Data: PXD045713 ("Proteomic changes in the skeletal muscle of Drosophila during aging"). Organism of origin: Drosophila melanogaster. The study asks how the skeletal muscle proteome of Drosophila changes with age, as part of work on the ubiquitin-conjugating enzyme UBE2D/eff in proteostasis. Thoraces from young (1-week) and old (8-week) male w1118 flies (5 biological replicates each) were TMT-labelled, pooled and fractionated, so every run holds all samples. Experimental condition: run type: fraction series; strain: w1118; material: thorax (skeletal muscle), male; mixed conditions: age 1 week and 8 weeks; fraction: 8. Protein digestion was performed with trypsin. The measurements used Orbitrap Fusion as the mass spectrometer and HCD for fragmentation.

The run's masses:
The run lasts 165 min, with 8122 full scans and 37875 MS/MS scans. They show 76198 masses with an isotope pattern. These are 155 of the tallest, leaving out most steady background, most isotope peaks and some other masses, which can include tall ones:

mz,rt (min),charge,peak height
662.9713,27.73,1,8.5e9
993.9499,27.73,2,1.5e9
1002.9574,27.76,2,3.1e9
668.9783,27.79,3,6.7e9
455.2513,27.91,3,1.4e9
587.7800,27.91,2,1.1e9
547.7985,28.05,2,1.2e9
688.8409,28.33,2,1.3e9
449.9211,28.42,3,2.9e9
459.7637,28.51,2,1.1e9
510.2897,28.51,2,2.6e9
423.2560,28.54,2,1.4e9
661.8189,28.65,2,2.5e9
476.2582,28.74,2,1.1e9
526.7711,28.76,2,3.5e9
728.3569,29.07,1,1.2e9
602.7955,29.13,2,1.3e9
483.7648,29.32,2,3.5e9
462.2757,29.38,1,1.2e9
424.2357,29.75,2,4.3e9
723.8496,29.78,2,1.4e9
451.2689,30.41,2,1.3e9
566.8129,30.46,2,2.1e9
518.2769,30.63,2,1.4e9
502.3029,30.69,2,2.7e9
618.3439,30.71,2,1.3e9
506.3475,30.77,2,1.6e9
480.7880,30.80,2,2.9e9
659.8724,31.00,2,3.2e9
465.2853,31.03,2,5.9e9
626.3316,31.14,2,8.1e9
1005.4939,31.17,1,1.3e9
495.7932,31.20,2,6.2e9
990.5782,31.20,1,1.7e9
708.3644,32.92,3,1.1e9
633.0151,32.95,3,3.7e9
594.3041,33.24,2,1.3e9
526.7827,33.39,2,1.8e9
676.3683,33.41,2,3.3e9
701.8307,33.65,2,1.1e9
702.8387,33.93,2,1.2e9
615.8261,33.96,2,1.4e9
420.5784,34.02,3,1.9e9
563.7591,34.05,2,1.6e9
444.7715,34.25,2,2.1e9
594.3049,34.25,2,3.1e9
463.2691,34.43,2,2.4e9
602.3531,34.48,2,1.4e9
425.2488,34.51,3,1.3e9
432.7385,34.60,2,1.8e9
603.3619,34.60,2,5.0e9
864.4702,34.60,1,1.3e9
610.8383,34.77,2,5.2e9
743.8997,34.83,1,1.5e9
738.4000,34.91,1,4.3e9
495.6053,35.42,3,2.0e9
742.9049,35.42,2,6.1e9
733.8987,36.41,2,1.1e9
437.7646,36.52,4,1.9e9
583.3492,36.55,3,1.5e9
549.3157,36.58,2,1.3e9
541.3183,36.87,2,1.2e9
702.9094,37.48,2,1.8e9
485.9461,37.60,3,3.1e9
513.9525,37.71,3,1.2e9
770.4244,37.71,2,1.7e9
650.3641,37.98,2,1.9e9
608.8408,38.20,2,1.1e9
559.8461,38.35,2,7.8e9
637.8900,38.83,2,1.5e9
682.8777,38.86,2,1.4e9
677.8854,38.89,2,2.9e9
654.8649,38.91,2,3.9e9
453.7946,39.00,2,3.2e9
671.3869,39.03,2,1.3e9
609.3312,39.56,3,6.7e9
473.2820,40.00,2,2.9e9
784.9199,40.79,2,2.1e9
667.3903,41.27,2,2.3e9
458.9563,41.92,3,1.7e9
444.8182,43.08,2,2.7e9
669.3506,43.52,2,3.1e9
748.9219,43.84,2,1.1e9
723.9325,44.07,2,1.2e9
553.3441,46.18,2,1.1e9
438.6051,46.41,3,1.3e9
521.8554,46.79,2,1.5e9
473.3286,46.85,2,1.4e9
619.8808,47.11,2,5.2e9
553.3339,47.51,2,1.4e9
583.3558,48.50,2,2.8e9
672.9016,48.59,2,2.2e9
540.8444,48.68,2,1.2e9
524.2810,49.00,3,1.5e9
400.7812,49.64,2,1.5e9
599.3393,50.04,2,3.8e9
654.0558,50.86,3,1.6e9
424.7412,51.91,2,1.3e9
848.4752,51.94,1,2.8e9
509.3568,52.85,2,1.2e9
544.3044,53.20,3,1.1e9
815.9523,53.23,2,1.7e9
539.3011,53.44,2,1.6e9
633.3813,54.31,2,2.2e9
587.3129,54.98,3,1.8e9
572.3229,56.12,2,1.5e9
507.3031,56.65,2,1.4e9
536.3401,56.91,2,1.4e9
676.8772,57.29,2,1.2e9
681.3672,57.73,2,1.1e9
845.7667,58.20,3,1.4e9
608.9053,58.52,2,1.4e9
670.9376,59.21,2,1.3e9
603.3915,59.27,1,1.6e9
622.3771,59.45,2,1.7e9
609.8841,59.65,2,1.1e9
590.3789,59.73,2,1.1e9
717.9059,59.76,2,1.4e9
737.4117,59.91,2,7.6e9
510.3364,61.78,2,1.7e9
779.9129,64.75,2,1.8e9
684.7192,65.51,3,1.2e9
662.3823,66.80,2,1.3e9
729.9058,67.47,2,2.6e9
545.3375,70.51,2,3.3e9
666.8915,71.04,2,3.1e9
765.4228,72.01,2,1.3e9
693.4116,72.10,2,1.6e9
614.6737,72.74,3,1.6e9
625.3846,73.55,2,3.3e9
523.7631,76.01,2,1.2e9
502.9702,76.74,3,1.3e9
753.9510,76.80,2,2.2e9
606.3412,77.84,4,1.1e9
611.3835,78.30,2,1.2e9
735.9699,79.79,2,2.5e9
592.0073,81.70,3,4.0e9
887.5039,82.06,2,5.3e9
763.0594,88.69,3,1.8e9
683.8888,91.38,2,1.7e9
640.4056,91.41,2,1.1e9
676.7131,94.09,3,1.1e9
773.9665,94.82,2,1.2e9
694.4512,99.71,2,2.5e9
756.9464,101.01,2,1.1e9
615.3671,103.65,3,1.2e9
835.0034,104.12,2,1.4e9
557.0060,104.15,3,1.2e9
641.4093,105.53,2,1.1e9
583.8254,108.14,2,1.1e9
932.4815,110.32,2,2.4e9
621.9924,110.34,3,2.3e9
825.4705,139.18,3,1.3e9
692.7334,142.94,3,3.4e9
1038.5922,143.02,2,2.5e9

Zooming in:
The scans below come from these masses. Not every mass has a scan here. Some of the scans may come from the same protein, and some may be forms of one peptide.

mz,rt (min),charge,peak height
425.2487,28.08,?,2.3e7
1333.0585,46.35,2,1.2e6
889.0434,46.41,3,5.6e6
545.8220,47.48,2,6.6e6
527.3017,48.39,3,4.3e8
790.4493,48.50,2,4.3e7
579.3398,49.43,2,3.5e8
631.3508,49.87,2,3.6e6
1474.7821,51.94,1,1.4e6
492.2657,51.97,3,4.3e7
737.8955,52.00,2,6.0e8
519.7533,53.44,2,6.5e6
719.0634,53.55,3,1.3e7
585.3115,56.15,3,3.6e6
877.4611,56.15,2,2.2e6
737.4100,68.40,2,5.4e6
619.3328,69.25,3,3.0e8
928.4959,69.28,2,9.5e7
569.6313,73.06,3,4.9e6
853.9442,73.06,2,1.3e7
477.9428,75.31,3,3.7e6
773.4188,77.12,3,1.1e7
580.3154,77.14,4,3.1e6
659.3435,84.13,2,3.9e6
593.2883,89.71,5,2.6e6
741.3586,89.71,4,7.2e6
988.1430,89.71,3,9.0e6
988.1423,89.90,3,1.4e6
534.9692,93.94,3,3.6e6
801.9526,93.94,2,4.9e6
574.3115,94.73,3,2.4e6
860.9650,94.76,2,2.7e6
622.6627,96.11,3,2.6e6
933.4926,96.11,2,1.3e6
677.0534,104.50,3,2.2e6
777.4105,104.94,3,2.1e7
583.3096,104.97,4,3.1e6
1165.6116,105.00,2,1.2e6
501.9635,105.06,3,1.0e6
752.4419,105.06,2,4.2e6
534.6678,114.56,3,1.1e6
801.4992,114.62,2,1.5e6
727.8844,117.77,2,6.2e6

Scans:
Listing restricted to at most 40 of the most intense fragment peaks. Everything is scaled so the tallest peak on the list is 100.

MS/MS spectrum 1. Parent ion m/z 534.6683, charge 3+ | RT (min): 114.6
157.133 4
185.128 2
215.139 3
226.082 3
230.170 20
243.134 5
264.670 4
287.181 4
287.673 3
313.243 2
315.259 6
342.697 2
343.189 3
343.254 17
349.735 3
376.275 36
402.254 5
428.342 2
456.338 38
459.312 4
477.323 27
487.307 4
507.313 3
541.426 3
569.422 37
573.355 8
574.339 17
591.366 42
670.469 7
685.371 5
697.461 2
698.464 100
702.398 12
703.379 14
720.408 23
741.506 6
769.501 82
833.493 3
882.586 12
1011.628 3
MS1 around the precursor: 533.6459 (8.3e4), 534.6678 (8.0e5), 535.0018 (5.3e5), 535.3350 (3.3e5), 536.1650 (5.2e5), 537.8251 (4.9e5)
Rank 1: (+229.16)-ILIEALENTK(+229.16) (almost certain, 99%)
Assigned peaks:
- 157.13: internal AL-28
- 185.13: internal AL
- 215.14: internal IE-28
- 230.17: whole tag
- 243.13: internal IE
- 287.18: y3-18(2+)
- 287.67: y3-17(2+)
- 315.26: a1
- 343.25: b1
- 376.28: y1
- 428.34: a2
- 456.34: b2
- 459.31: y2-18
- 477.32: y2
- 541.43: a3
- 569.42: b3
- 573.36: y3-18
- 574.34: y3-17
- 591.37: y3
- 670.47: a4
- 698.46: b4
- 702.40: y4-18
- 703.38: y4-17
- 720.41: y4
- 741.51: a5
- 769.50: b5
- 833.49: y5
- 882.59: b6
- 1011.63: b7

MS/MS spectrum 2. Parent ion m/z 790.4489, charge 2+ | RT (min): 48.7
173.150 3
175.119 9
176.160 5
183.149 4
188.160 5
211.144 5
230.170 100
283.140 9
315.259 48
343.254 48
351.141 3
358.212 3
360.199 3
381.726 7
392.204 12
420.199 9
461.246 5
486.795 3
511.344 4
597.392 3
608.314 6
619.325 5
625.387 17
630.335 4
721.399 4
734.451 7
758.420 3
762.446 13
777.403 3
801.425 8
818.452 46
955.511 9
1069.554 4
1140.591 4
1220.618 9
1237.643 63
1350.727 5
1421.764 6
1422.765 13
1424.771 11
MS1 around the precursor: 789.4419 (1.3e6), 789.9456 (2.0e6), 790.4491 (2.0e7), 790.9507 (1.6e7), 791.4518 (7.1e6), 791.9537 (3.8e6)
Rank 1: (+229.16)-LPANHPLFTGQR (almost certain, 99%)
Assigned peaks:
- 175.12: y1
- 183.15: internal PL-28
- 211.14: internal PL
- 230.17: whole tag
- 283.14: internal PAN
- 315.26: a1
- 343.25: b1
- 358.21: internal PLF
- 360.20: y3
- 420.20: internal PANH
- 461.25: y4
- 486.80: b7(2+)
- 511.34: b3
- 597.39: a4
- 608.31: y5
- 619.33: y11(2+)
- 625.39: b4
- 630.34: internal PANHPL
- 721.40: y6
- 734.45: a5
- 762.45: b5
- 801.43: y7-17
- 818.45: y7
- 955.51: y8
- 1069.55: y9
- 1140.59: y10
- 1220.62: y11-17
- 1237.64: y11

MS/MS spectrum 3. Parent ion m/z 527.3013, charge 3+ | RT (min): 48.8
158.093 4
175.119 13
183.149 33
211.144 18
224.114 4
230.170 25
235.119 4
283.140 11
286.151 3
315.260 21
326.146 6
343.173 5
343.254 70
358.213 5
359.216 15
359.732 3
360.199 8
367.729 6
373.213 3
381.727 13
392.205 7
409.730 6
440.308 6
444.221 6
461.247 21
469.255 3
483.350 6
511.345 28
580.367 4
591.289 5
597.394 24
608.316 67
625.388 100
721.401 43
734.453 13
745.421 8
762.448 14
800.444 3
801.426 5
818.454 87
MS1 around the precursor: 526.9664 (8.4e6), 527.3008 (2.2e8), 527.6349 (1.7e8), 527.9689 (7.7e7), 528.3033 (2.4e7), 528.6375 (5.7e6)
The same neutral mass as scan 2, in a different charge state and at about the same time. The peaks in common include that scan's b4, b5, y1, y3, y4, y5, y6 and y7.
Rank 1: (+229.16)-LPANHPLFTGQR (almost certain, 99%)
Assigned peaks:
- 158.09: y1-17
- 175.12: y1
- 183.15: internal PL-28
- 211.14: internal PL
- 230.17: whole tag
- 235.12: internal HP
- 283.14: internal PAN
- 286.15: y2-17
- 315.26: a1
- 343.17: y3-17
- 343.25: b1
- 358.21: internal PLF
- 360.20: y3
- 373.21: b5-17(2+)
- 381.73: b5(2+)
- 409.73: y7(2+)
- 440.31: b2
- 444.22: y4-17
- 461.25: y4
- 469.26: y8-18(2+)
- 483.35: a3
- 511.35: b3
- 591.29: y5-17
- 597.39: a4
- 608.32: y5
- 625.39: b4
- 721.40: y6
- 734.45: a5
- 745.42: b5-17
- 762.45: b5
- 800.44: y7-18
- 801.43: y7-17
- 818.45: y7

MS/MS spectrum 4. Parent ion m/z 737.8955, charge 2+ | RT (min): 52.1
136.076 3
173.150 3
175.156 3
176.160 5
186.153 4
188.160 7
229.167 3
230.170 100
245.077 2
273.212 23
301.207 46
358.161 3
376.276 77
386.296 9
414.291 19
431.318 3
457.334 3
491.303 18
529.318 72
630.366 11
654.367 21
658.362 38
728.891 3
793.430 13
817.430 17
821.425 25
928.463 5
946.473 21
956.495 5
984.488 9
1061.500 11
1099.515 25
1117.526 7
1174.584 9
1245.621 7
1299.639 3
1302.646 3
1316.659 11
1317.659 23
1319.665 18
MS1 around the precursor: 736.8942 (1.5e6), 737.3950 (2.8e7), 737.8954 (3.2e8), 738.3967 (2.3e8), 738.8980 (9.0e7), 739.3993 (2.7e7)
Rank 1: (+229.16)-ALDEYYDK(+229.16) (almost certain, 99%)
Assigned peaks:
- 136.08: Y immonium
- 230.17: whole tag
- 245.08: internal DE
- 273.21: a1
- 301.21: b1
- 358.16: internal LDE
- 376.28: y1
- 386.30: a2
- 414.29: b2
- 491.30: y2
- 529.32: b3
- 630.37: a4
- 654.37: y3
- 658.36: b4
- 728.89: p-18(2+)
- 793.43: a5
- 817.43: y4
- 821.43: b5
- 928.46: y5-18
- 946.47: y5
- 956.50: a6
- 984.49: b6
- 1061.50: y6
- 1099.52: b7
- 1174.58: y7

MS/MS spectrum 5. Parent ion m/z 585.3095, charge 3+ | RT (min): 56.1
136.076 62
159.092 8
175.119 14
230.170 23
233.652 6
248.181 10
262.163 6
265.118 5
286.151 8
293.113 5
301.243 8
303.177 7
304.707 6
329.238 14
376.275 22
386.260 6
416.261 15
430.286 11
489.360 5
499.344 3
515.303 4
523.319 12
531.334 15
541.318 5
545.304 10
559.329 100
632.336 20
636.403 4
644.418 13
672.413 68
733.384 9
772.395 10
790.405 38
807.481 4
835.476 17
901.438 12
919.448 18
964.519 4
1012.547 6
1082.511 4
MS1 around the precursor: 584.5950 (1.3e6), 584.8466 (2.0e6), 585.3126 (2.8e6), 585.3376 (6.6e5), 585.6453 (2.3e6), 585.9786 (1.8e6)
Rank 1: (+229.16)-VTEIYEGTSEIQR (almost certain, 99%)
Assigned peaks:
- 136.08: Y immonium
- 175.12: y1
- 230.17: whole tag
- 265.12: internal YE-28
- 286.15: y2-17
- 293.11: internal YE
- 301.24: a1
- 303.18: y2
- 329.24: b1
- 416.26: y3
- 430.29: b2
- 531.33: a3
- 541.32: b3-18
- 545.30: y4
- 559.33: b3
- 632.34: y5
- 644.42: a4
- 672.41: b4
- 733.38: y6
- 772.40: y7-18
- 790.41: y7
- 807.48: a5
- 835.48: b5
- 901.44: y8-18
- 919.45: y8
- 964.52: b6
- 1082.51: y9

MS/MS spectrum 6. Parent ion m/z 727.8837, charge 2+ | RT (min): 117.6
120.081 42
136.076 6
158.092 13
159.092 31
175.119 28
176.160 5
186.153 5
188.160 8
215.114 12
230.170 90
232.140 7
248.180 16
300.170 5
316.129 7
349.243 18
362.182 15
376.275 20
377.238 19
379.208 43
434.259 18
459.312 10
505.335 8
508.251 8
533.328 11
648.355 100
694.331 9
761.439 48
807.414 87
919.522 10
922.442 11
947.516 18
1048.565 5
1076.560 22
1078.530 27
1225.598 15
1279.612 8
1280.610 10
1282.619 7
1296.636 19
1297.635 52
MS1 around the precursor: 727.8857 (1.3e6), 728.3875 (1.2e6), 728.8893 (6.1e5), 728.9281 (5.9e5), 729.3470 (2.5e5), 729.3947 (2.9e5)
Rank 1: (+229.16)-FGVDLWEFGR (almost certain, 99%)
Assigned peaks:
- 120.08: F immonium
- 158.09: y1-17
- 159.09: W immonium
- 175.12: y1
- 215.11: y2-17
- 230.17: whole tag
- 232.14: y2
- 300.17: internal LW
- 316.13: internal WE
- 349.24: a1
- 362.18: y3-17
- 377.24: b1
- 379.21: y3
- 434.26: b2
- 505.34: a3
- 508.25: y4
- 533.33: b3
- 648.36: b4
- 694.33: y5
- 761.44: b5
- 807.41: y6
- 919.52: a6
- 922.44: y7
- 947.52: b6
- 1048.57: a7
- 1076.56: b7
- 1078.53: y9

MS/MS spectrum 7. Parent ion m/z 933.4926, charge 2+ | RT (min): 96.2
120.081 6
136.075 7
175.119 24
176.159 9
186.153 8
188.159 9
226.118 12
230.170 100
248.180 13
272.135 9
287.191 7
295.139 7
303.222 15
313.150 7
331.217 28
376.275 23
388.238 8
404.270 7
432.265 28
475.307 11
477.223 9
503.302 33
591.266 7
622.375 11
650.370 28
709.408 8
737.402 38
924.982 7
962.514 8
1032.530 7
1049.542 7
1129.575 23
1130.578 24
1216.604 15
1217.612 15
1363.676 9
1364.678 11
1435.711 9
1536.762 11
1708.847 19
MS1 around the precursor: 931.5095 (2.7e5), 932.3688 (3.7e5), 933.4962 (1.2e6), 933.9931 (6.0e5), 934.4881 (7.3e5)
Rank 1: (+229.16)-TTAFSPQSLLNGMNR (almost certain, 99%)
Assigned peaks:
- 120.08: F immonium
- 175.12: y1
- 226.12: internal PQ
- 230.17: whole tag
- 272.14: y2-17
- 295.14: internal SPQ-18
- 303.22: a1
- 313.15: internal SPQ
- 331.22: b1
- 404.27: a2
- 432.27: b2
- 475.31: a3
- 477.22: y4
- 503.30: b3
- 591.27: y5
- 622.38: a4
- 650.37: b4
- 709.41: a5
- 737.40: b5
- 924.98: p-17(2+)
- 962.51: b7
- 1032.53: y9
- 1049.54: b8
- 1129.58: y10
- 1130.58: y10 isotope
- 1216.60: y11
- 1217.61: y11 isotope
- 1363.68: y12
- 1364.68: y12 isotope

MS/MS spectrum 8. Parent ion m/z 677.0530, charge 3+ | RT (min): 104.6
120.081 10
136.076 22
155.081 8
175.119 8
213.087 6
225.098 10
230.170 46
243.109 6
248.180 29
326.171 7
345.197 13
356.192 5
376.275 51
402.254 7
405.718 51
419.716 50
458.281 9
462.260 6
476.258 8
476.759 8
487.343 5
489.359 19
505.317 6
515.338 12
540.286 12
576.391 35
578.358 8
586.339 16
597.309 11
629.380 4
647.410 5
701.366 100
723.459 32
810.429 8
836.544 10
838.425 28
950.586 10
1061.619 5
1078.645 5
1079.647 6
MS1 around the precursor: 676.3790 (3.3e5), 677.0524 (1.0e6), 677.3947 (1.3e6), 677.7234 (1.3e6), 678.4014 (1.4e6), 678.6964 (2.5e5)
Rank 1: (+229.16)-DLQDHIQNLFSLK(+229.16) (almost certain, 99%)
Assigned peaks:
- 120.08: F immonium
- 230.17: whole tag
- 243.11: internal QN
- 345.20: b1
- 356.19: internal IQN
- 376.28: y1
- 419.72: b5(2+)
- 458.28: b2
- 476.26: b6(2+)
- 476.76: b6(2+) isotope
- 489.36: y2
- 540.29: b7(2+)
- 576.39: y3
- 586.34: b3
- 597.31: b8(2+)
- 701.37: b4
- 723.46: y4
- 810.43: a5
- 836.54: y5
- 838.43: b5
- 950.59: y6
- 1061.62: y7-17
- 1078.65: y7
- 1079.65: y7 isotope

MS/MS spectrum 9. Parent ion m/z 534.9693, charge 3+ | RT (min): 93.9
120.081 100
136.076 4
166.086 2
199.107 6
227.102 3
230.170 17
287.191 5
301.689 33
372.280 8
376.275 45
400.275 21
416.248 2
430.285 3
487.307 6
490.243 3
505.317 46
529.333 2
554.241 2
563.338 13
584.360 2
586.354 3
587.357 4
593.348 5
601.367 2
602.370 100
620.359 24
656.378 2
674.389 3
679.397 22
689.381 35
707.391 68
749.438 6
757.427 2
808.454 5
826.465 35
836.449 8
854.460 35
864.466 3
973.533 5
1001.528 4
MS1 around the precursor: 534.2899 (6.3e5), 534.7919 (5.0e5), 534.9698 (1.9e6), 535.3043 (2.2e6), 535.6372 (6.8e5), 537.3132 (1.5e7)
Rank 1: (+229.16)-GIYGSFFPEK(+229.16) (almost certain, 99%)
Assigned peaks:
- 120.08: F immonium
- 136.08: Y immonium
- 199.11: internal PE-28
- 227.10: internal PE
- 230.17: whole tag
- 287.19: b1
- 301.69: y3(2+)
- 372.28: a2
- 376.28: y1
- 400.28: b2
- 487.31: y2-18
- 505.32: y2
- 563.34: b3
- 584.36: y3-18
- 602.37: y3
- 620.36: b4
- 679.40: a5
- 689.38: b5-18
- 707.39: b5
- 749.44: y4
- 826.47: a6
- 836.45: b6-18
- 854.46: b6
- 973.53: a7
- 1001.53: b7

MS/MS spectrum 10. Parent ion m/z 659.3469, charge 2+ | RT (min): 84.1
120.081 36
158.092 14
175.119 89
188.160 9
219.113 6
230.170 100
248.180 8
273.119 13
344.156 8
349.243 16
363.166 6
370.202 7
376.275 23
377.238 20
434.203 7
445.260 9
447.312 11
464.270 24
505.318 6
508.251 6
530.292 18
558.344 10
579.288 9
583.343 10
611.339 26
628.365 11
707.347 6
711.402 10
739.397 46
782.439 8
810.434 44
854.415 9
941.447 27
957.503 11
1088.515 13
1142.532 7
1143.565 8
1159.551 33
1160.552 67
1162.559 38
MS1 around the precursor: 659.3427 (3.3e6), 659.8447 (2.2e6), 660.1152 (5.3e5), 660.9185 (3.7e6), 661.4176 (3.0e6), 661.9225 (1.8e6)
Rank 1: (+229.16)-FSFQAFADR (highly likely, 90%)
Assigned peaks:
- 120.08: F immonium
- 158.09: y1-17
- 175.12: y1
- 219.11: internal AF
- 230.17: whole tag
- 273.12: y2-17
- 344.16: y3-17
- 349.24: a1
- 363.17: internal SFQ
- 377.24: b1
- 434.20: internal SFQA
- 464.27: b2
- 508.25: y4
- 579.29: y5
- 583.34: a3
- 611.34: b3
- 707.35: y6
- 711.40: a4
- 739.40: b4
- 782.44: a5
- 810.43: b5
- 854.42: y7
- 941.45: y8
- 957.50: b6
- 1143.57: b8

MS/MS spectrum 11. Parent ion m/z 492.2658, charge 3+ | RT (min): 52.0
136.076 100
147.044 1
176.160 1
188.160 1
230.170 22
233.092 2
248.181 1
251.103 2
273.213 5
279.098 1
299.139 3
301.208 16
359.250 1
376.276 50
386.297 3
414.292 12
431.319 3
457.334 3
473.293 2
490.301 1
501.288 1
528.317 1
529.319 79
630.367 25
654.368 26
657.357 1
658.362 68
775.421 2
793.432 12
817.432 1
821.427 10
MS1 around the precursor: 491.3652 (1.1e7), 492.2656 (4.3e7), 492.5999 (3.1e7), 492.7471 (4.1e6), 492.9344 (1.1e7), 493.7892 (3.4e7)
The same neutral mass as scan 4, at another charge and at about the same time. The peaks in common include that scan's b1, b2, b3, b4, b5, y1, y3 and y4.
Rank 1: (+229.16)-ALDEYYDK(+229.16) (almost certain, 99%)
Assigned peaks:
- 136.08: Y immonium
- 230.17: whole tag
- 251.10: internal YD-28
- 273.21: a1
- 279.10: internal YD
- 301.21: b1
- 359.25: y1-17
- 376.28: y1
- 386.30: a2
- 414.29: b2
- 473.29: y2-18
- 529.32: b3
- 630.37: a4
- 654.37: y3
- 658.36: b4
- 793.43: a5
- 817.43: y4
- 821.43: b5

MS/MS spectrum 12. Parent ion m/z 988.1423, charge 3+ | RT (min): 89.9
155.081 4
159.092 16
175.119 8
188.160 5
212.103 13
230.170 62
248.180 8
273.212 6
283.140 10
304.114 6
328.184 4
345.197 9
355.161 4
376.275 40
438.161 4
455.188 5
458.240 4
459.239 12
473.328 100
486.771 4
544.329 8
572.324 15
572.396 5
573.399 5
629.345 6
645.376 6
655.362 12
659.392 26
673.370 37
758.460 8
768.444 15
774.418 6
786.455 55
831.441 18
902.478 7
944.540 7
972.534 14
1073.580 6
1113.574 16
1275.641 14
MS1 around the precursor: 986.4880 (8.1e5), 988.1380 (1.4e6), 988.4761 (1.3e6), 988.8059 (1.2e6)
Rank 1: (+229.16)-DNLTLWTSDMQAEDPNAGDGEPK(+229.16) (almost certain, 99%)
Assigned peaks:
- 159.09: W immonium
- 212.10: internal PN
- 230.17: whole tag
- 283.14: internal PNA
- 304.11: internal TSD
- 345.20: b1
- 376.28: y1
- 455.19: internal PNAGD
- 459.24: b2
- 473.33: y2
- 544.33: a3
- 572.32: b3
- 645.38: a4
- 655.36: b4-18
- 659.39: y4
- 673.37: b4
- 758.46: a5
- 768.44: b5-18
- 774.42: y5
- 786.46: b5
- 831.44: y6
- 902.48: y7
- 944.54: a6
- 972.53: b6
- 1073.58: b7
- 1113.57: y9
- 1275.64: b9

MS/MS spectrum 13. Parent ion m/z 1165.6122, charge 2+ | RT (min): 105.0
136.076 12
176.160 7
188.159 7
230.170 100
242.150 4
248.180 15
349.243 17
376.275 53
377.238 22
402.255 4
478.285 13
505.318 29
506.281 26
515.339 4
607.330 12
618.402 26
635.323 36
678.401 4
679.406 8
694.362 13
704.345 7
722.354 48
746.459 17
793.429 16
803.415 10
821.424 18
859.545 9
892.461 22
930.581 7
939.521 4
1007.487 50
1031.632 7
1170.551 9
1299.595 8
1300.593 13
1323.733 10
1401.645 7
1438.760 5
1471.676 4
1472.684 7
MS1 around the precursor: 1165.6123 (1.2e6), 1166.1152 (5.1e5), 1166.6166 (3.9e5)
Rank 1: (+229.16)-FEESVADYETALQLEK(+229.16) (almost certain, 99%)
Assigned peaks:
- 136.08: Y immonium
- 230.17: whole tag
- 242.15: internal LQ
- 349.24: a1
- 376.28: y1
- 377.24: b1
- 478.29: a2
- 505.32: y2
- 506.28: b2
- 607.33: a3
- 618.40: y3
- 635.32: b3
- 694.36: a4
- 704.35: b4-18
- 722.35: b4
- 746.46: y4
- 793.43: a5
- 803.42: b5-18
- 821.42: b5
- 859.55: y5
- 892.46: b6
- 930.58: y6
- 1007.49: b7
- 1031.63: y7
- 1170.55: b8
- 1299.60: b9
- 1323.73: y9
- 1438.76: y10
- 1471.68: b11

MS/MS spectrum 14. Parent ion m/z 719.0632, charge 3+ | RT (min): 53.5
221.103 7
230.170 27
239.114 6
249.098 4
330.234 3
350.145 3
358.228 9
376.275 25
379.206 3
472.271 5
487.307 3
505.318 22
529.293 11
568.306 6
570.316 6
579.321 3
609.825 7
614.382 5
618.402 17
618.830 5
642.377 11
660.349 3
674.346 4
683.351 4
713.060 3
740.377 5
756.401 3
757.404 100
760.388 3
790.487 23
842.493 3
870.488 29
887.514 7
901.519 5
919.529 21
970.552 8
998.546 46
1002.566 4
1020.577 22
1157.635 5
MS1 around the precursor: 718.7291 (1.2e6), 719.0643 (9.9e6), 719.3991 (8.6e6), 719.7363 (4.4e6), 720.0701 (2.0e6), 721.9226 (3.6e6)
Rank 1: (+229.16)-QNGLDIQHTEATLEK(+229.16) (almost certain, 99%)
Assigned peaks:
- 221.10: internal HT-18
- 230.17: whole tag
- 239.11: internal HT
- 330.23: a1
- 358.23: b1
- 376.28: y1
- 379.21: internal IQH
- 472.27: b2
- 487.31: y2-18
- 505.32: y2
- 529.29: b3
- 568.31: b8(2+)
- 570.32: y8-18(2+)
- 579.32: y8(2+)
- 609.83: b9-18(2+)
- 614.38: a4
- 618.40: y3
- 618.83: b9(2+)
- 642.38: b4
- 674.35: b10-18(2+)
- 683.35: b10(2+)
- 713.06: p-18(3+)
- 740.38: b5-17
- 757.40: b5
- 760.39: b12-18(2+)
- 790.49: y5
- 842.49: a6
- 870.49: b6
- 901.52: y6-18
- 919.53: y6
- 970.55: a7
- 998.55: b7
- 1002.57: y7-18
- 1020.58: y7
- 1157.64: y8

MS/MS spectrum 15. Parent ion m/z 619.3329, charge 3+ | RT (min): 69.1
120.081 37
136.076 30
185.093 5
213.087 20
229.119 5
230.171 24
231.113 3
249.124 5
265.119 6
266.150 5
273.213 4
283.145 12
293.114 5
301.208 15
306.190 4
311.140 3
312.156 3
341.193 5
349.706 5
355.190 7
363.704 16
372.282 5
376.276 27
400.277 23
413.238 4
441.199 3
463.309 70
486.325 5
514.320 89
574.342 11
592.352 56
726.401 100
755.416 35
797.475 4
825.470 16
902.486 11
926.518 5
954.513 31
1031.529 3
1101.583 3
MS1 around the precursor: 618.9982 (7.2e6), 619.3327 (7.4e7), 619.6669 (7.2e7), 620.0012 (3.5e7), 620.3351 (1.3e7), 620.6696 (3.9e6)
Rank 1: (+229.16)-AVNPDVEFYESK(+229.16) (almost certain, 99%)
Assigned peaks:
- 120.08: F immonium
- 136.08: Y immonium
- 185.09: internal PD-28
- 213.09: internal PD
- 229.12: internal VE
- 230.17: whole tag
- 265.12: internal YE-28
- 273.21: a1
- 283.15: internal FY-28
- 293.11: internal YE
- 301.21: b1
- 311.14: internal FY
- 312.16: internal PDV
- 372.28: a2
- 376.28: y1
- 400.28: b2
- 441.20: internal PDVE
- 463.31: y2
- 486.33: a3
- 514.32: b3
- 574.34: y3-18
- 592.35: y3
- 726.40: b5
- 755.42: y4
- 797.48: a6
- 825.47: b6
- 902.49: y5
- 926.52: a7
- 954.51: b7
- 1031.53: y6
- 1101.58: b8

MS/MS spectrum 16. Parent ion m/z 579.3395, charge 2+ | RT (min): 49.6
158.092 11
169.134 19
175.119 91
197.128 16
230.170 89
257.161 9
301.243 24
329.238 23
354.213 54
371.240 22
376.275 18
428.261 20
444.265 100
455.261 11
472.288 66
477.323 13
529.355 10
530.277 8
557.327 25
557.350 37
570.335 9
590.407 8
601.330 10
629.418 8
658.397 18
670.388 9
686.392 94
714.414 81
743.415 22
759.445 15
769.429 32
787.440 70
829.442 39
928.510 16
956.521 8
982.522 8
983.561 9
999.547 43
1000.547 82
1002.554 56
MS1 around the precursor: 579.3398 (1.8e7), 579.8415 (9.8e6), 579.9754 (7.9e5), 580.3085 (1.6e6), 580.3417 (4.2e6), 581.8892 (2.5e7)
Rank 1: (+229.16)-VDIETPVR (almost certain, 99%)
Assigned peaks:
- 158.09: y1-17
- 169.13: internal PV-28
- 175.12: y1
- 197.13: internal PV
- 230.17: whole tag
- 257.16: y2-17
- 301.24: a1
- 329.24: b1
- 354.21: y3-17
- 371.24: y3
- 444.27: b2
- 455.26: y4-17
- 472.29: y4
- 529.36: a3
- 557.35: b3
- 570.34: p-18(2+)
- 601.33: y5
- 658.40: a4
- 686.39: b4
- 714.41: y6
- 759.45: a5
- 769.43: b5-18
- 787.44: b5
- 829.44: y7
- 983.56: b7

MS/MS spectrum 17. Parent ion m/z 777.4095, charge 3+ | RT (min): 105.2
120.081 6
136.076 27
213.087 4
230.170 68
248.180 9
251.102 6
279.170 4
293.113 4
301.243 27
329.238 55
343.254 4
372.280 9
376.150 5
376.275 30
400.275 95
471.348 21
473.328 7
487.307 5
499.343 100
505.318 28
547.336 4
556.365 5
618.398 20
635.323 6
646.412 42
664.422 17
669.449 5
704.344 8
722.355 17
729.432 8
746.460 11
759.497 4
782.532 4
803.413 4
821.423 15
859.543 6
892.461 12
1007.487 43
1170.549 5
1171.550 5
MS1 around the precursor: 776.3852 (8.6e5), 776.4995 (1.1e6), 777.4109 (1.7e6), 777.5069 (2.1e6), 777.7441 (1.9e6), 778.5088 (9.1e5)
The same neutral mass as scan 13, at another charge and at about the same time. Recurring here: scan 13's b6, b7, b8, y1, y2, y3, y4 and y5.
Rank 1: (+229.16)-FEESVADYETALQLEK(+229.16) (almost certain, 99%)
Assigned peaks:
- 120.08: F immonium
- 136.08: Y immonium
- 230.17: whole tag
- 376.28: y1
- 487.31: y2-18
- 505.32: y2
- 618.40: y3
- 635.32: b3
- 704.34: b4-18
- 722.36: b4
- 729.43: y4-17
- 746.46: y4
- 803.41: b5-18
- 821.42: b5
- 859.54: y5
- 892.46: b6
- 1007.49: b7
- 1170.55: b8
- 1171.55: b8 isotope

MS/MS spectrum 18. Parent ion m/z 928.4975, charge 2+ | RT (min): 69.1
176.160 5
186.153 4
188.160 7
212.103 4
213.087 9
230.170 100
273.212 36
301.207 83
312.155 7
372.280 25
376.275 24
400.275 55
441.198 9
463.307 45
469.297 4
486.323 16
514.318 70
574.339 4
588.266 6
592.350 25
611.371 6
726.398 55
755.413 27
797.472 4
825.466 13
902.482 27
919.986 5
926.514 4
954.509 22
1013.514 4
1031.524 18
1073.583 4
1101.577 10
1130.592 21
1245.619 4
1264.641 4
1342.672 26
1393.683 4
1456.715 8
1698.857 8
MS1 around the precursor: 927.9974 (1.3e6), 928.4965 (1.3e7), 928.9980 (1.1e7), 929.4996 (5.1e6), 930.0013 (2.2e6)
The same neutral mass as scan 15, at another charge and at about the same time. Shared peaks include scan 15's b7, b8, y1, y2, y3, y4, y5 and y6.
Rank 1: (+229.16)-AVNPDVEFYESK(+229.16) (almost certain, 99%)
Assigned peaks:
- 212.10: internal NP
- 213.09: internal PD
- 230.17: whole tag
- 273.21: a1
- 301.21: b1
- 312.16: internal PDV
- 372.28: a2
- 376.28: y1
- 400.28: b2
- 441.20: internal PDVE
- 463.31: y2
- 486.32: a3
- 514.32: b3
- 574.34: y3-18
- 588.27: internal PDVEF
- 592.35: y3
- 611.37: b4
- 726.40: b5
- 755.41: y4
- 797.47: a6
- 825.47: b6
- 902.48: y5
- 919.99: p-17(2+)
- 926.51: a7
- 954.51: b7
- 1013.51: y6-18
- 1031.52: y6
- 1073.58: a8
- 1101.58: b8
- 1130.59: y7
- 1245.62: y8
- 1264.64: b9
- 1342.67: y9
- 1393.68: b10
- 1456.72: y10

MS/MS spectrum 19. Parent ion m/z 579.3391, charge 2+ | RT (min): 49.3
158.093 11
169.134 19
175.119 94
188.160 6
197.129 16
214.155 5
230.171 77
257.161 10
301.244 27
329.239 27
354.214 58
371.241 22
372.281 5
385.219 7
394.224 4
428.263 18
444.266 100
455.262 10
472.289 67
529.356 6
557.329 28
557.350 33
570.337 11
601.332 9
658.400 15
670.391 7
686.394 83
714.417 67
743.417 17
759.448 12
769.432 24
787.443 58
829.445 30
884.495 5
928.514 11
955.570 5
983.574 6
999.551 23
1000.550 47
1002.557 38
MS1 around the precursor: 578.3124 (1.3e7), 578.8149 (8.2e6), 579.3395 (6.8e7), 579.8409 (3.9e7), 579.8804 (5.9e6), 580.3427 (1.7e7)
The same precursor as scan 16 and at about the same time. The peaks in common include that scan's b4, b5, y1, y3, y4, y5, y6 and y7.
Rank 1: (+229.16)-VDIETPVR (almost certain, 99%)
Assigned peaks:
- 158.09: y1-17
- 169.13: internal PV-28
- 175.12: y1
- 197.13: internal PV
- 230.17: whole tag
- 257.16: y2-17
- 301.24: a1
- 329.24: b1
- 354.21: y3-17
- 371.24: y3
- 444.27: b2
- 455.26: y4-17
- 472.29: y4
- 529.36: a3
- 557.35: b3
- 570.34: p-18(2+)
- 601.33: y5
- 658.40: a4
- 686.39: b4
- 714.42: y6
- 759.45: a5
- 769.43: b5-18
- 787.44: b5
- 829.45: y7
- 884.50: b6

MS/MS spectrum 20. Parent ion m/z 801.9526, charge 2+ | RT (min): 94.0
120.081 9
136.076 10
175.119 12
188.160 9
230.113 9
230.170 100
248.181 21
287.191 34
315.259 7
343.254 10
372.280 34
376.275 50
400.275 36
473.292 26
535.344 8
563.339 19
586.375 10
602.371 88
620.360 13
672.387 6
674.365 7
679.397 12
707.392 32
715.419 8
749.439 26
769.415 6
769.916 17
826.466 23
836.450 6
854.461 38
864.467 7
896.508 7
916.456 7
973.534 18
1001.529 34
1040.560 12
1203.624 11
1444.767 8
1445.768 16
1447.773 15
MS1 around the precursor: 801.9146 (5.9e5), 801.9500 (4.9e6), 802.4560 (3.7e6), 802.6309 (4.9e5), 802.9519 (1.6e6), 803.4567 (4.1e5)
Same neutral mass as scan 9, at another charge and at about the same time. Shared peaks include scan 9's b3, b4, b5, b6, b7, y1, y3 and y4.
Rank 1: (+229.16)-GIYGSFFPEK(+229.16) (almost certain, 99%)
Assigned peaks:
- 120.08: F immonium
- 136.08: Y immonium
- 230.17: whole tag
- 287.19: b1
- 372.28: a2
- 376.28: y1
- 400.28: b2
- 535.34: a3
- 563.34: b3
- 602.37: y3
- 620.36: b4
- 679.40: a5
- 707.39: b5
- 749.44: y4
- 826.47: a6
- 836.45: b6-18
- 854.46: b6
- 896.51: y5
- 973.53: a7
- 1001.53: b7
- 1040.56: y7
- 1203.62: y8

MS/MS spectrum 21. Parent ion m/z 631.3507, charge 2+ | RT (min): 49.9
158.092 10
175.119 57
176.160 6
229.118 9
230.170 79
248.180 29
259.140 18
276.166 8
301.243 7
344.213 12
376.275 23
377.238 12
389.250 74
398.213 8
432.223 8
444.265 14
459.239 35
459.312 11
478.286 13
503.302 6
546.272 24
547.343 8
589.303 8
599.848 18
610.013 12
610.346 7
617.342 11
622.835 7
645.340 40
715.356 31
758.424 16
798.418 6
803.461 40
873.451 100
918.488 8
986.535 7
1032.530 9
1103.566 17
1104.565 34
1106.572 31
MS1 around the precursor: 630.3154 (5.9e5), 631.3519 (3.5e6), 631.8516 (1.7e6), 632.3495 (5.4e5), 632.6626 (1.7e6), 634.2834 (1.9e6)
Rank 1: (+229.16)-NDSVLDITR (almost certain, 99%)
Assigned peaks:
- 158.09: y1-17
- 175.12: y1
- 229.12: internal LD
- 230.17: whole tag
- 259.14: y2-17
- 276.17: y2
- 344.21: b1
- 389.25: y3
- 459.24: b2
- 546.27: b3
- 617.34: a4
- 622.84: p-17(2+)
- 645.34: b4
- 758.42: b5
- 803.46: y7
- 873.45: b6
- 918.49: y8
- 986.54: b7

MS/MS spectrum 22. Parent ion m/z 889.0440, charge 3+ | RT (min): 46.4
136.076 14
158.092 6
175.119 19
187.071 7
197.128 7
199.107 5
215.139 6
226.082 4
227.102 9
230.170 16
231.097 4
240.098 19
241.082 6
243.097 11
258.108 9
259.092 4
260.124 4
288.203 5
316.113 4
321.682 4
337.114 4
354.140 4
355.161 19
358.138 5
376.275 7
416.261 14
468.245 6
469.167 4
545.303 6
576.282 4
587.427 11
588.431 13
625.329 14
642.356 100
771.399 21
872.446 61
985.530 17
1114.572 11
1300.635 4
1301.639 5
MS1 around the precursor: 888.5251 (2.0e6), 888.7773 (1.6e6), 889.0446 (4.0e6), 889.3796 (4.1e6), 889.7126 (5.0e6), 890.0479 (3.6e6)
Rank 1: (+42.01)-AEQNDSNGNYDDGEEITEPEQLR (almost certain, 99%)
Assigned peaks:
- 136.08: Y immonium
- 158.09: y1-17
- 175.12: y1
- 187.07: internal GE
- 197.13: internal IT-18
- 199.11: internal EP-28
- 215.14: internal IT
- 227.10: internal EP
- 231.10: internal TE
- 240.10: internal EQ-18
- 241.08: internal EE-18
- 243.10: b2
- 258.11: internal EQ
- 259.09: internal EE
- 288.20: y2
- 316.11: internal GEE
- 321.68: y5(2+)
- 355.16: internal PEQ
- 358.14: internal QND
- 416.26: y3
- 468.25: internal PEQL
- 545.30: y4
- 625.33: y5-17
- 642.36: y5
- 771.40: y6
- 872.45: y7
- 985.53: y8
- 1114.57: y9
- 1300.64: y11
- 1301.64: y11 isotope

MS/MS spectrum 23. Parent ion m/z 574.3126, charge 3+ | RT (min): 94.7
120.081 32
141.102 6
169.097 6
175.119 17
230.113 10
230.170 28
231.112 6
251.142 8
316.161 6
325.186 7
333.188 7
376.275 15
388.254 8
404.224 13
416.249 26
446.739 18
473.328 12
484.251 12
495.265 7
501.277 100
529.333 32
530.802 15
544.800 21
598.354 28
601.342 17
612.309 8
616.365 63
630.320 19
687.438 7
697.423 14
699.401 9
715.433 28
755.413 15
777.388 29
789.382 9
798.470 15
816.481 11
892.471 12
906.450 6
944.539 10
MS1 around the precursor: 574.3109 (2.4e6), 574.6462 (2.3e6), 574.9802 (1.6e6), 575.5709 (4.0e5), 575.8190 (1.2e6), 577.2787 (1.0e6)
Rank 1: (+229.16)-WISVTQFEPASAR (almost certain, 99%)
Assigned peaks:
- 120.08: F immonium
- 141.10: internal PA-28
- 169.10: internal PA
- 175.12: y1
- 230.11: internal TQ
- 230.17: whole tag
- 251.14: y5(2+)
- 316.16: y3-17
- 333.19: y3
- 388.25: a1
- 404.22: y4
- 416.25: b1
- 484.25: y5-17
- 501.28: y5
- 529.33: b2
- 598.35: b3-18
- 612.31: y6-18
- 616.37: b3
- 630.32: y6
- 687.44: a4
- 697.42: b4-18
- 715.43: b4
- 777.39: y7
- 798.47: b5-18
- 816.48: b5
- 944.54: b6

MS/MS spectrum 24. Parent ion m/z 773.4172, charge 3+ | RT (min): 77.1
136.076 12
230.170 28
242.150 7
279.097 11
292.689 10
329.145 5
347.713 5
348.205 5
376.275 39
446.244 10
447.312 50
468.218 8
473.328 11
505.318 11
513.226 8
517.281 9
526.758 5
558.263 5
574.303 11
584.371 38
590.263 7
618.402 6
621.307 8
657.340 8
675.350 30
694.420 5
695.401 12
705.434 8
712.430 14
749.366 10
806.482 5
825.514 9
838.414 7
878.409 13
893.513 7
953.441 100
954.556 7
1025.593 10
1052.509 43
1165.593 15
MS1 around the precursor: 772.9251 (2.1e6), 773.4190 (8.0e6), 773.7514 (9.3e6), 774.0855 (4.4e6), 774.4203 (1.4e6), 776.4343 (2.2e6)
Rank 1: (+229.16)-SEAGTYDVIQAEIQHAK(+229.16) (almost certain, 99%)
Assigned peaks:
- 136.08: Y immonium
- 230.17: whole tag
- 242.15: internal IQ
- 279.10: internal YD
- 292.69: y3(2+)
- 329.15: internal QAE
- 348.21: y4-17(2+)
- 376.28: y1
- 446.24: b2
- 447.31: y2
- 517.28: b3
- 574.30: b4
- 584.37: y3
- 657.34: b5-18
- 675.35: b5
- 694.42: y4-18
- 695.40: y4-17
- 712.43: y4
- 825.51: y5
- 838.41: b6
- 953.44: b7
- 954.56: y6
- 1025.59: y7
- 1052.51: b8
- 1165.59: b9

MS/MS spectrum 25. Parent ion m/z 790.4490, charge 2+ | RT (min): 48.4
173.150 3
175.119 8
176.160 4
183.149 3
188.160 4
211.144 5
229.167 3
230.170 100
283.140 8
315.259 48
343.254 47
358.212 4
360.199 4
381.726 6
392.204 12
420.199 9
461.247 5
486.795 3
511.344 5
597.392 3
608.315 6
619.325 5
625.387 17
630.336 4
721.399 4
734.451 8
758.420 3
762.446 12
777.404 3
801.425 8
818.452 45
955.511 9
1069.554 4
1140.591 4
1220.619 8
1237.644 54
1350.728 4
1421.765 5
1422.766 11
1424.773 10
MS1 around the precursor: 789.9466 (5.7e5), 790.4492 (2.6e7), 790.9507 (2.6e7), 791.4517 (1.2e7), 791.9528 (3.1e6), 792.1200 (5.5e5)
The same precursor as scan 2 and at about the same time. Recurring here: that scan's y5, y6, y7, y8, y9, y10, y11 and y11(2+).
Rank 1: (+229.16)-LPANHPLFTGQR (almost certain, 99%)
Assigned peaks:
- 175.12: y1
- 183.15: internal PL-28
- 211.14: internal PL
- 230.17: whole tag
- 283.14: internal PAN
- 315.26: a1
- 343.25: b1
- 358.21: internal PLF
- 360.20: y3
- 420.20: internal PANH
- 461.25: y4
- 486.80: b7(2+)
- 511.34: b3
- 597.39: a4
- 608.32: y5
- 619.33: y11(2+)
- 625.39: b4
- 630.34: internal PANHPL
- 721.40: y6
- 734.45: a5
- 762.45: b5
- 801.43: y7-17
- 818.45: y7
- 955.51: y8
- 1069.55: y9
- 1140.59: y10
- 1220.62: y11-17
- 1237.64: y11

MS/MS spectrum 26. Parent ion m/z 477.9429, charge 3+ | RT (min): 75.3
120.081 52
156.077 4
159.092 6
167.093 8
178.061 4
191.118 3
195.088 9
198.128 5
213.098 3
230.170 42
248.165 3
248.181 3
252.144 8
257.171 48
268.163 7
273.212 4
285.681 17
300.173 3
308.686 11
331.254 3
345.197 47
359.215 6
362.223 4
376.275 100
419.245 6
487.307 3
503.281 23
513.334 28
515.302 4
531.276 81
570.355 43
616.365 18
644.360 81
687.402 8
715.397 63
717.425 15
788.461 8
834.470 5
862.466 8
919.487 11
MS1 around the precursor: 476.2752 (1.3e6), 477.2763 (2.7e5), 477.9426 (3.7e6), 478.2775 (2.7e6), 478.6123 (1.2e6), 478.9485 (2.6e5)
Rank 1: (+229.16)-DWLAFGHK(+229.16) (almost certain, 99%)
Assigned peaks:
- 120.08: F immonium
- 159.09: W immonium
- 167.09: internal GH-28
- 195.09: internal GH
- 230.17: whole tag
- 257.17: y2(2+)
- 285.68: y3(2+)
- 300.17: internal WL
- 345.20: b1
- 359.22: y4(2+)
- 376.28: y1
- 503.28: a2
- 513.33: y2
- 531.28: b2
- 570.36: y3
- 616.37: a3
- 644.36: b3
- 687.40: a4
- 715.40: b4
- 717.43: y4
- 788.46: y5
- 834.47: a5
- 862.47: b5
- 919.49: b6

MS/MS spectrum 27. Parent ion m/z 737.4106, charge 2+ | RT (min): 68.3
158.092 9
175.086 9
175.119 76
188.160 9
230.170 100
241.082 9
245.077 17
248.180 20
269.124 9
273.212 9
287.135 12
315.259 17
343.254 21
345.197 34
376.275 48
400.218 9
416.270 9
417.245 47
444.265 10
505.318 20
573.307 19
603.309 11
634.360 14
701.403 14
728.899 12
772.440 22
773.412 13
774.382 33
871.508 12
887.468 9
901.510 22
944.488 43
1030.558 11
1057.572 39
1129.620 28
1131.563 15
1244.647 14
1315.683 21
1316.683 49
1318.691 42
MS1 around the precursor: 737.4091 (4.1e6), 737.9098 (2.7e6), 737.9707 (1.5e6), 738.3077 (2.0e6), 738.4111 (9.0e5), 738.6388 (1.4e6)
Rank 1: (+229.16)-DVESNLGLLER (almost certain, 99%)
Assigned peaks:
- 158.09: y1-17
- 175.12: y1
- 230.17: whole tag
- 287.14: y2-17
- 345.20: b1
- 400.22: y3-17
- 416.27: a2
- 417.25: y3
- 444.27: b2
- 573.31: b3
- 728.90: p-17(2+)
- 774.38: b5
- 887.47: b6
- 901.51: y8
- 944.49: b7
- 1030.56: y9
- 1057.57: b8
- 1129.62: y10

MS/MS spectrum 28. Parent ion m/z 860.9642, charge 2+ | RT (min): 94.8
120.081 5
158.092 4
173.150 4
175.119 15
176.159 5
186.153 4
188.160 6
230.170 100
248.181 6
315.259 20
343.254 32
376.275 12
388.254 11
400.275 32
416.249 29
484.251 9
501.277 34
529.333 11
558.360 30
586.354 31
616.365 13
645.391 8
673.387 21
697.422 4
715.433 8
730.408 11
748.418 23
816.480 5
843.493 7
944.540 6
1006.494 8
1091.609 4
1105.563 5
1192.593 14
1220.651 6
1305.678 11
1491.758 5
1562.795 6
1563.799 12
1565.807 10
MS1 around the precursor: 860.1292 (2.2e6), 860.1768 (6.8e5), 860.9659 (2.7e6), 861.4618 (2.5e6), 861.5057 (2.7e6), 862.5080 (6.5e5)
Same neutral mass as scan 23, in a different charge state and at about the same time. The peaks in common include that scan's b1, b2, b3, b4, b5, b6, y1 and y5.
Rank 1: (+229.16)-WISVTQFEPASAR (almost certain, 99%)
Assigned peaks:
- 120.08: F immonium
- 158.09: y1-17
- 175.12: y1
- 230.17: whole tag
- 388.25: a1
- 416.25: b1
- 484.25: y5-17
- 501.28: y5
- 529.33: b2
- 616.37: b3
- 697.42: b4-18
- 715.43: b4
- 816.48: b5
- 944.54: b6
- 1006.49: y9
- 1091.61: b7
- 1105.56: y10
- 1192.59: y11
- 1220.65: b8
- 1305.68: y12

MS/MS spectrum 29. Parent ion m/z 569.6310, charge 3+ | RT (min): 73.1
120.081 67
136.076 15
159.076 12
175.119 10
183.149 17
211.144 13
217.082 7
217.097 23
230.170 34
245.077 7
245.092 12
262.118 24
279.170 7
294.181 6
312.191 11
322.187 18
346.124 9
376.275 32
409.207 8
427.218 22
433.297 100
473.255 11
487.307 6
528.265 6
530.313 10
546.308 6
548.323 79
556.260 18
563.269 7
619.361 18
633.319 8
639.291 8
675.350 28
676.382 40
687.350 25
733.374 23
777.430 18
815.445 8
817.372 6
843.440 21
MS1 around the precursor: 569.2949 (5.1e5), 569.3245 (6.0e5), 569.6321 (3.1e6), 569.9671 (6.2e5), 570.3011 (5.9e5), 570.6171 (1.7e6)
Rank 1: (+229.16)-VASMDVELTVEER (highly likely, 90%)
Assigned peaks:
- 175.12: y1
- 230.17: whole tag
- 487.31: b3
- 633.32: y5
- 733.37: b5

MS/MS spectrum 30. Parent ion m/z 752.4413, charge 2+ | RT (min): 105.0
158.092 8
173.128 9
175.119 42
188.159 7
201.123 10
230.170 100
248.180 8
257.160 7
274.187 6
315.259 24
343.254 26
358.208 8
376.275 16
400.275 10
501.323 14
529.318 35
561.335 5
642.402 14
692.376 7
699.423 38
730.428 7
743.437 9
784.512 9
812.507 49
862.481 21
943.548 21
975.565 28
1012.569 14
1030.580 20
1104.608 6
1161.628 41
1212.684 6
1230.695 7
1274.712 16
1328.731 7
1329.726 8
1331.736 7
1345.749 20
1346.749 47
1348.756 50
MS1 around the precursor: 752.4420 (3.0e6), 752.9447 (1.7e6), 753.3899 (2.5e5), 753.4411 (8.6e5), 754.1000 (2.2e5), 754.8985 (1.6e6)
Rank 1: (+229.16)-LGELGLMSVTVR (almost certain, 99%)
Assigned peaks:
- 158.09: y1-17
- 173.13: internal VT-28
- 175.12: y1
- 201.12: internal VT
- 230.17: whole tag
- 257.16: y2-17
- 274.19: y2
- 315.26: a1
- 343.25: b1
- 358.21: y3-17
- 400.28: b2
- 501.32: a3
- 529.32: b3
- 561.34: y5
- 642.40: b4
- 692.38: y6
- 699.42: b5
- 743.44: p-18(2+)
- 784.51: a6
- 812.51: b6
- 862.48: y8
- 943.55: b7
- 975.57: y9
- 1012.57: b8-18
- 1030.58: b8
- 1104.61: y10
- 1161.63: y11
- 1212.68: b10-18
- 1230.70: b10

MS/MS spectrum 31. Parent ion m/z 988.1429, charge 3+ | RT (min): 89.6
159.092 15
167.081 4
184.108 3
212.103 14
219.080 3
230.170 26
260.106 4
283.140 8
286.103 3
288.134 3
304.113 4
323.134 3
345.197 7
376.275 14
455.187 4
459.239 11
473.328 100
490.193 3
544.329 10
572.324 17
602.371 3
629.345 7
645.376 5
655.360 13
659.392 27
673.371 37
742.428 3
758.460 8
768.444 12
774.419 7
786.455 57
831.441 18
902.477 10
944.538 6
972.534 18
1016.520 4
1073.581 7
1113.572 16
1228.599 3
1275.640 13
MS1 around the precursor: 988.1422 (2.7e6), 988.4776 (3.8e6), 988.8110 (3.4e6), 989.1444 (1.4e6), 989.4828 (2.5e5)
The same precursor as scan 12 and at about the same time. Recurring here: that scan's b9, y1, y2, y4, y5, y6, y7 and y9.
Rank 1: (+229.16)-DNLTLWTSDMQAEDPNAGDGEPK(+229.16) (almost certain, 99%)
Assigned peaks:
- 159.09: W immonium
- 184.11: internal PN-28
- 212.10: internal PN
- 230.17: whole tag
- 260.11: internal MQ
- 283.14: internal PNA
- 286.10: internal TSD-18
- 288.13: internal WT
- 304.11: internal TSD
- 345.20: b1
- 376.28: y1
- 455.19: internal PNAGD
- 459.24: b2
- 473.33: y2
- 490.19: internal WTSD
- 544.33: a3
- 572.32: b3
- 602.37: y3
- 645.38: a4
- 655.36: b4-18
- 659.39: y4
- 673.37: b4
- 758.46: a5
- 768.44: b5-18
- 774.42: y5
- 786.46: b5
- 831.44: y6
- 902.48: y7
- 944.54: a6
- 972.53: b6
- 1016.52: y8
- 1073.58: b7
- 1113.57: y9
- 1228.60: y10
- 1275.64: b9

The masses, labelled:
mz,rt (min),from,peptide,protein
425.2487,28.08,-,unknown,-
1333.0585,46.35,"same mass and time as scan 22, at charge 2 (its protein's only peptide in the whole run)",(+42.01)-AEQNDSNGNYDDGEEITEPEQLR,Hrb87F (rests on one peptide)
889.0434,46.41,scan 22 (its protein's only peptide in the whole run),(+42.01)-AEQNDSNGNYDDGEEITEPEQLR,Hrb87F (rests on one peptide)
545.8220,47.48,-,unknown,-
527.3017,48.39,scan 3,(+229.16)-LPANHPLFTGQR,Vha68-1
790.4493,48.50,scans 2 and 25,(+229.16)-LPANHPLFTGQR,Vha68-1
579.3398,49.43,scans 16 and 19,(+229.16)-VDIETPVR,"Uncharacterized protein, isoform C (Q0E980)"
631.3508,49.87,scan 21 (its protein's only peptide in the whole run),(+229.16)-NDSVLDITR,Bruce (rests on one peptide)
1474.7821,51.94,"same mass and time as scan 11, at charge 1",(+229.16)-ALDEYYDK(+229.16),Vha68-1
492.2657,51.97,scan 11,(+229.16)-ALDEYYDK(+229.16),Vha68-1
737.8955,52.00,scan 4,(+229.16)-ALDEYYDK(+229.16),Vha68-1
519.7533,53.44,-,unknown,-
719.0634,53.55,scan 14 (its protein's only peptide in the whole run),(+229.16)-QNGLDIQHTEATLEK(+229.16),"Uncharacterized protein, isoform A (Q9VGJ6) (rests on one peptide)"
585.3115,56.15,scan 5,(+229.16)-VTEIYEGTSEIQR,"Short-chain specific acyl-CoA dehydrogenase, mitochondrial (Q9VGC2)"
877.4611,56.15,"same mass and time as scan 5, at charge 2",(+229.16)-VTEIYEGTSEIQR,"Short-chain specific acyl-CoA dehydrogenase, mitochondrial (Q9VGC2)"
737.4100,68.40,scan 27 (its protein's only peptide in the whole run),(+229.16)-DVESNLGLLER,GstT1 (rests on one peptide)
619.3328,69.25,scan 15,(+229.16)-AVNPDVEFYESK(+229.16),Nlp
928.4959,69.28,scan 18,(+229.16)-AVNPDVEFYESK(+229.16),Nlp
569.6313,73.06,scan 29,(+229.16)-VASMDVELTVEER,14-3-3epsilon
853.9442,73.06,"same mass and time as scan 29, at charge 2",(+229.16)-VASMDVELTVEER,14-3-3epsilon
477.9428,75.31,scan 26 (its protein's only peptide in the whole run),(+229.16)-DWLAFGHK(+229.16),Mtmr6 (rests on one peptide)
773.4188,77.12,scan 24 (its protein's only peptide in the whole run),(+229.16)-SEAGTYDVIQAEIQHAK(+229.16),Cdep (rests on one peptide)
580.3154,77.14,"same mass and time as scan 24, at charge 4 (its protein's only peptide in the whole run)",(+229.16)-SEAGTYDVIQAEIQHAK(+229.16),Cdep (rests on one peptide)
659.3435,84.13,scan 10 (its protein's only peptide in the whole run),(+229.16)-FSFQAFADR,Alg2 (rests on one peptide)
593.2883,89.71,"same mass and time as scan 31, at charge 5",(+229.16)-DNLTLWTSDMQAEDPNAGDGEPK(+229.16),a variant or close relative of 14-3-3epsilon
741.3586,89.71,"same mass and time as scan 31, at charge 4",(+229.16)-DNLTLWTSDMQAEDPNAGDGEPK(+229.16),a variant or close relative of 14-3-3epsilon
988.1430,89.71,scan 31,(+229.16)-DNLTLWTSDMQAEDPNAGDGEPK(+229.16),a variant or close relative of 14-3-3epsilon
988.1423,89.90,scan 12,(+229.16)-DNLTLWTSDMQAEDPNAGDGEPK(+229.16),a variant or close relative of 14-3-3epsilon
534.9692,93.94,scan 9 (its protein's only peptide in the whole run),(+229.16)-GIYGSFFPEK(+229.16),Jheh3 (rests on one peptide)
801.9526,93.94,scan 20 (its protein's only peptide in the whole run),(+229.16)-GIYGSFFPEK(+229.16),Jheh3 (rests on one peptide)
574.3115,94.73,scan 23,(+229.16)-WISVTQFEPASAR,Aminopeptidase (Q6IDH1)
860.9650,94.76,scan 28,(+229.16)-WISVTQFEPASAR,Aminopeptidase (Q6IDH1)
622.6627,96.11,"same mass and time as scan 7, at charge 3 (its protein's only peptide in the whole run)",(+229.16)-TTAFSPQSLLNGMNR,pix (rests on one peptide)
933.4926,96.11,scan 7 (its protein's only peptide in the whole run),(+229.16)-TTAFSPQSLLNGMNR,pix (rests on one peptide)
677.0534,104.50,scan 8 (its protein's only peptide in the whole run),(+229.16)-DLQDHIQNLFSLK(+229.16),coil (rests on one peptide)
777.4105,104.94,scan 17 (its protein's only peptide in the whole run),(+229.16)-FEESVADYETALQLEK(+229.16),Tpr2 (rests on one peptide)
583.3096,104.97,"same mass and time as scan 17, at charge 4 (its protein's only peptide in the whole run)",(+229.16)-FEESVADYETALQLEK(+229.16),Tpr2 (rests on one peptide)
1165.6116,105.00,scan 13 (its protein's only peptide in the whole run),(+229.16)-FEESVADYETALQLEK(+229.16),Tpr2 (rests on one peptide)
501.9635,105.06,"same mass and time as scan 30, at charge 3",(+229.16)-LGELGLMSVTVR,"Short-chain specific acyl-CoA dehydrogenase, mitochondrial (Q9VGC2)"
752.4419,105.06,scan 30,(+229.16)-LGELGLMSVTVR,"Short-chain specific acyl-CoA dehydrogenase, mitochondrial (Q9VGC2)"
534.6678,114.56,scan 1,(+229.16)-ILIEALENTK(+229.16),Aminopeptidase (Q6IDH1)
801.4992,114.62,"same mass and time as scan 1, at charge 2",(+229.16)-ILIEALENTK(+229.16),Aminopeptidase (Q6IDH1)
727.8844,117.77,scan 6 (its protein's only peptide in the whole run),(+229.16)-FGVDLWEFGR,stol (rests on one peptide)

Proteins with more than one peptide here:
- Scans 1, 23 and 28: 2 peptides of Aminopeptidase (Q6IDH1). These scans cover residues 65-74 and 163-175 of its 932 residues.
- Scans 2, 3, 4, 11 and 25: 2 peptides of V-type proton ATPase catalytic subunit A isoform 1 (Vha68-1, P48602). These scans cover residues 218-229 and 457-464 of its 614 residues.
- Scans 5 and 30: 2 peptides of Short-chain specific acyl-CoA dehydrogenase, mitochondrial (Dmel\CG4860, Q9VGC2). These scans cover residues 77-88 and 389-401 of its 415 residues.
- Scans 12, 29 and 31: 2 peptides of 14-3-3 protein epsilon (14-3-3epsilon, P92177) or of its close relatives.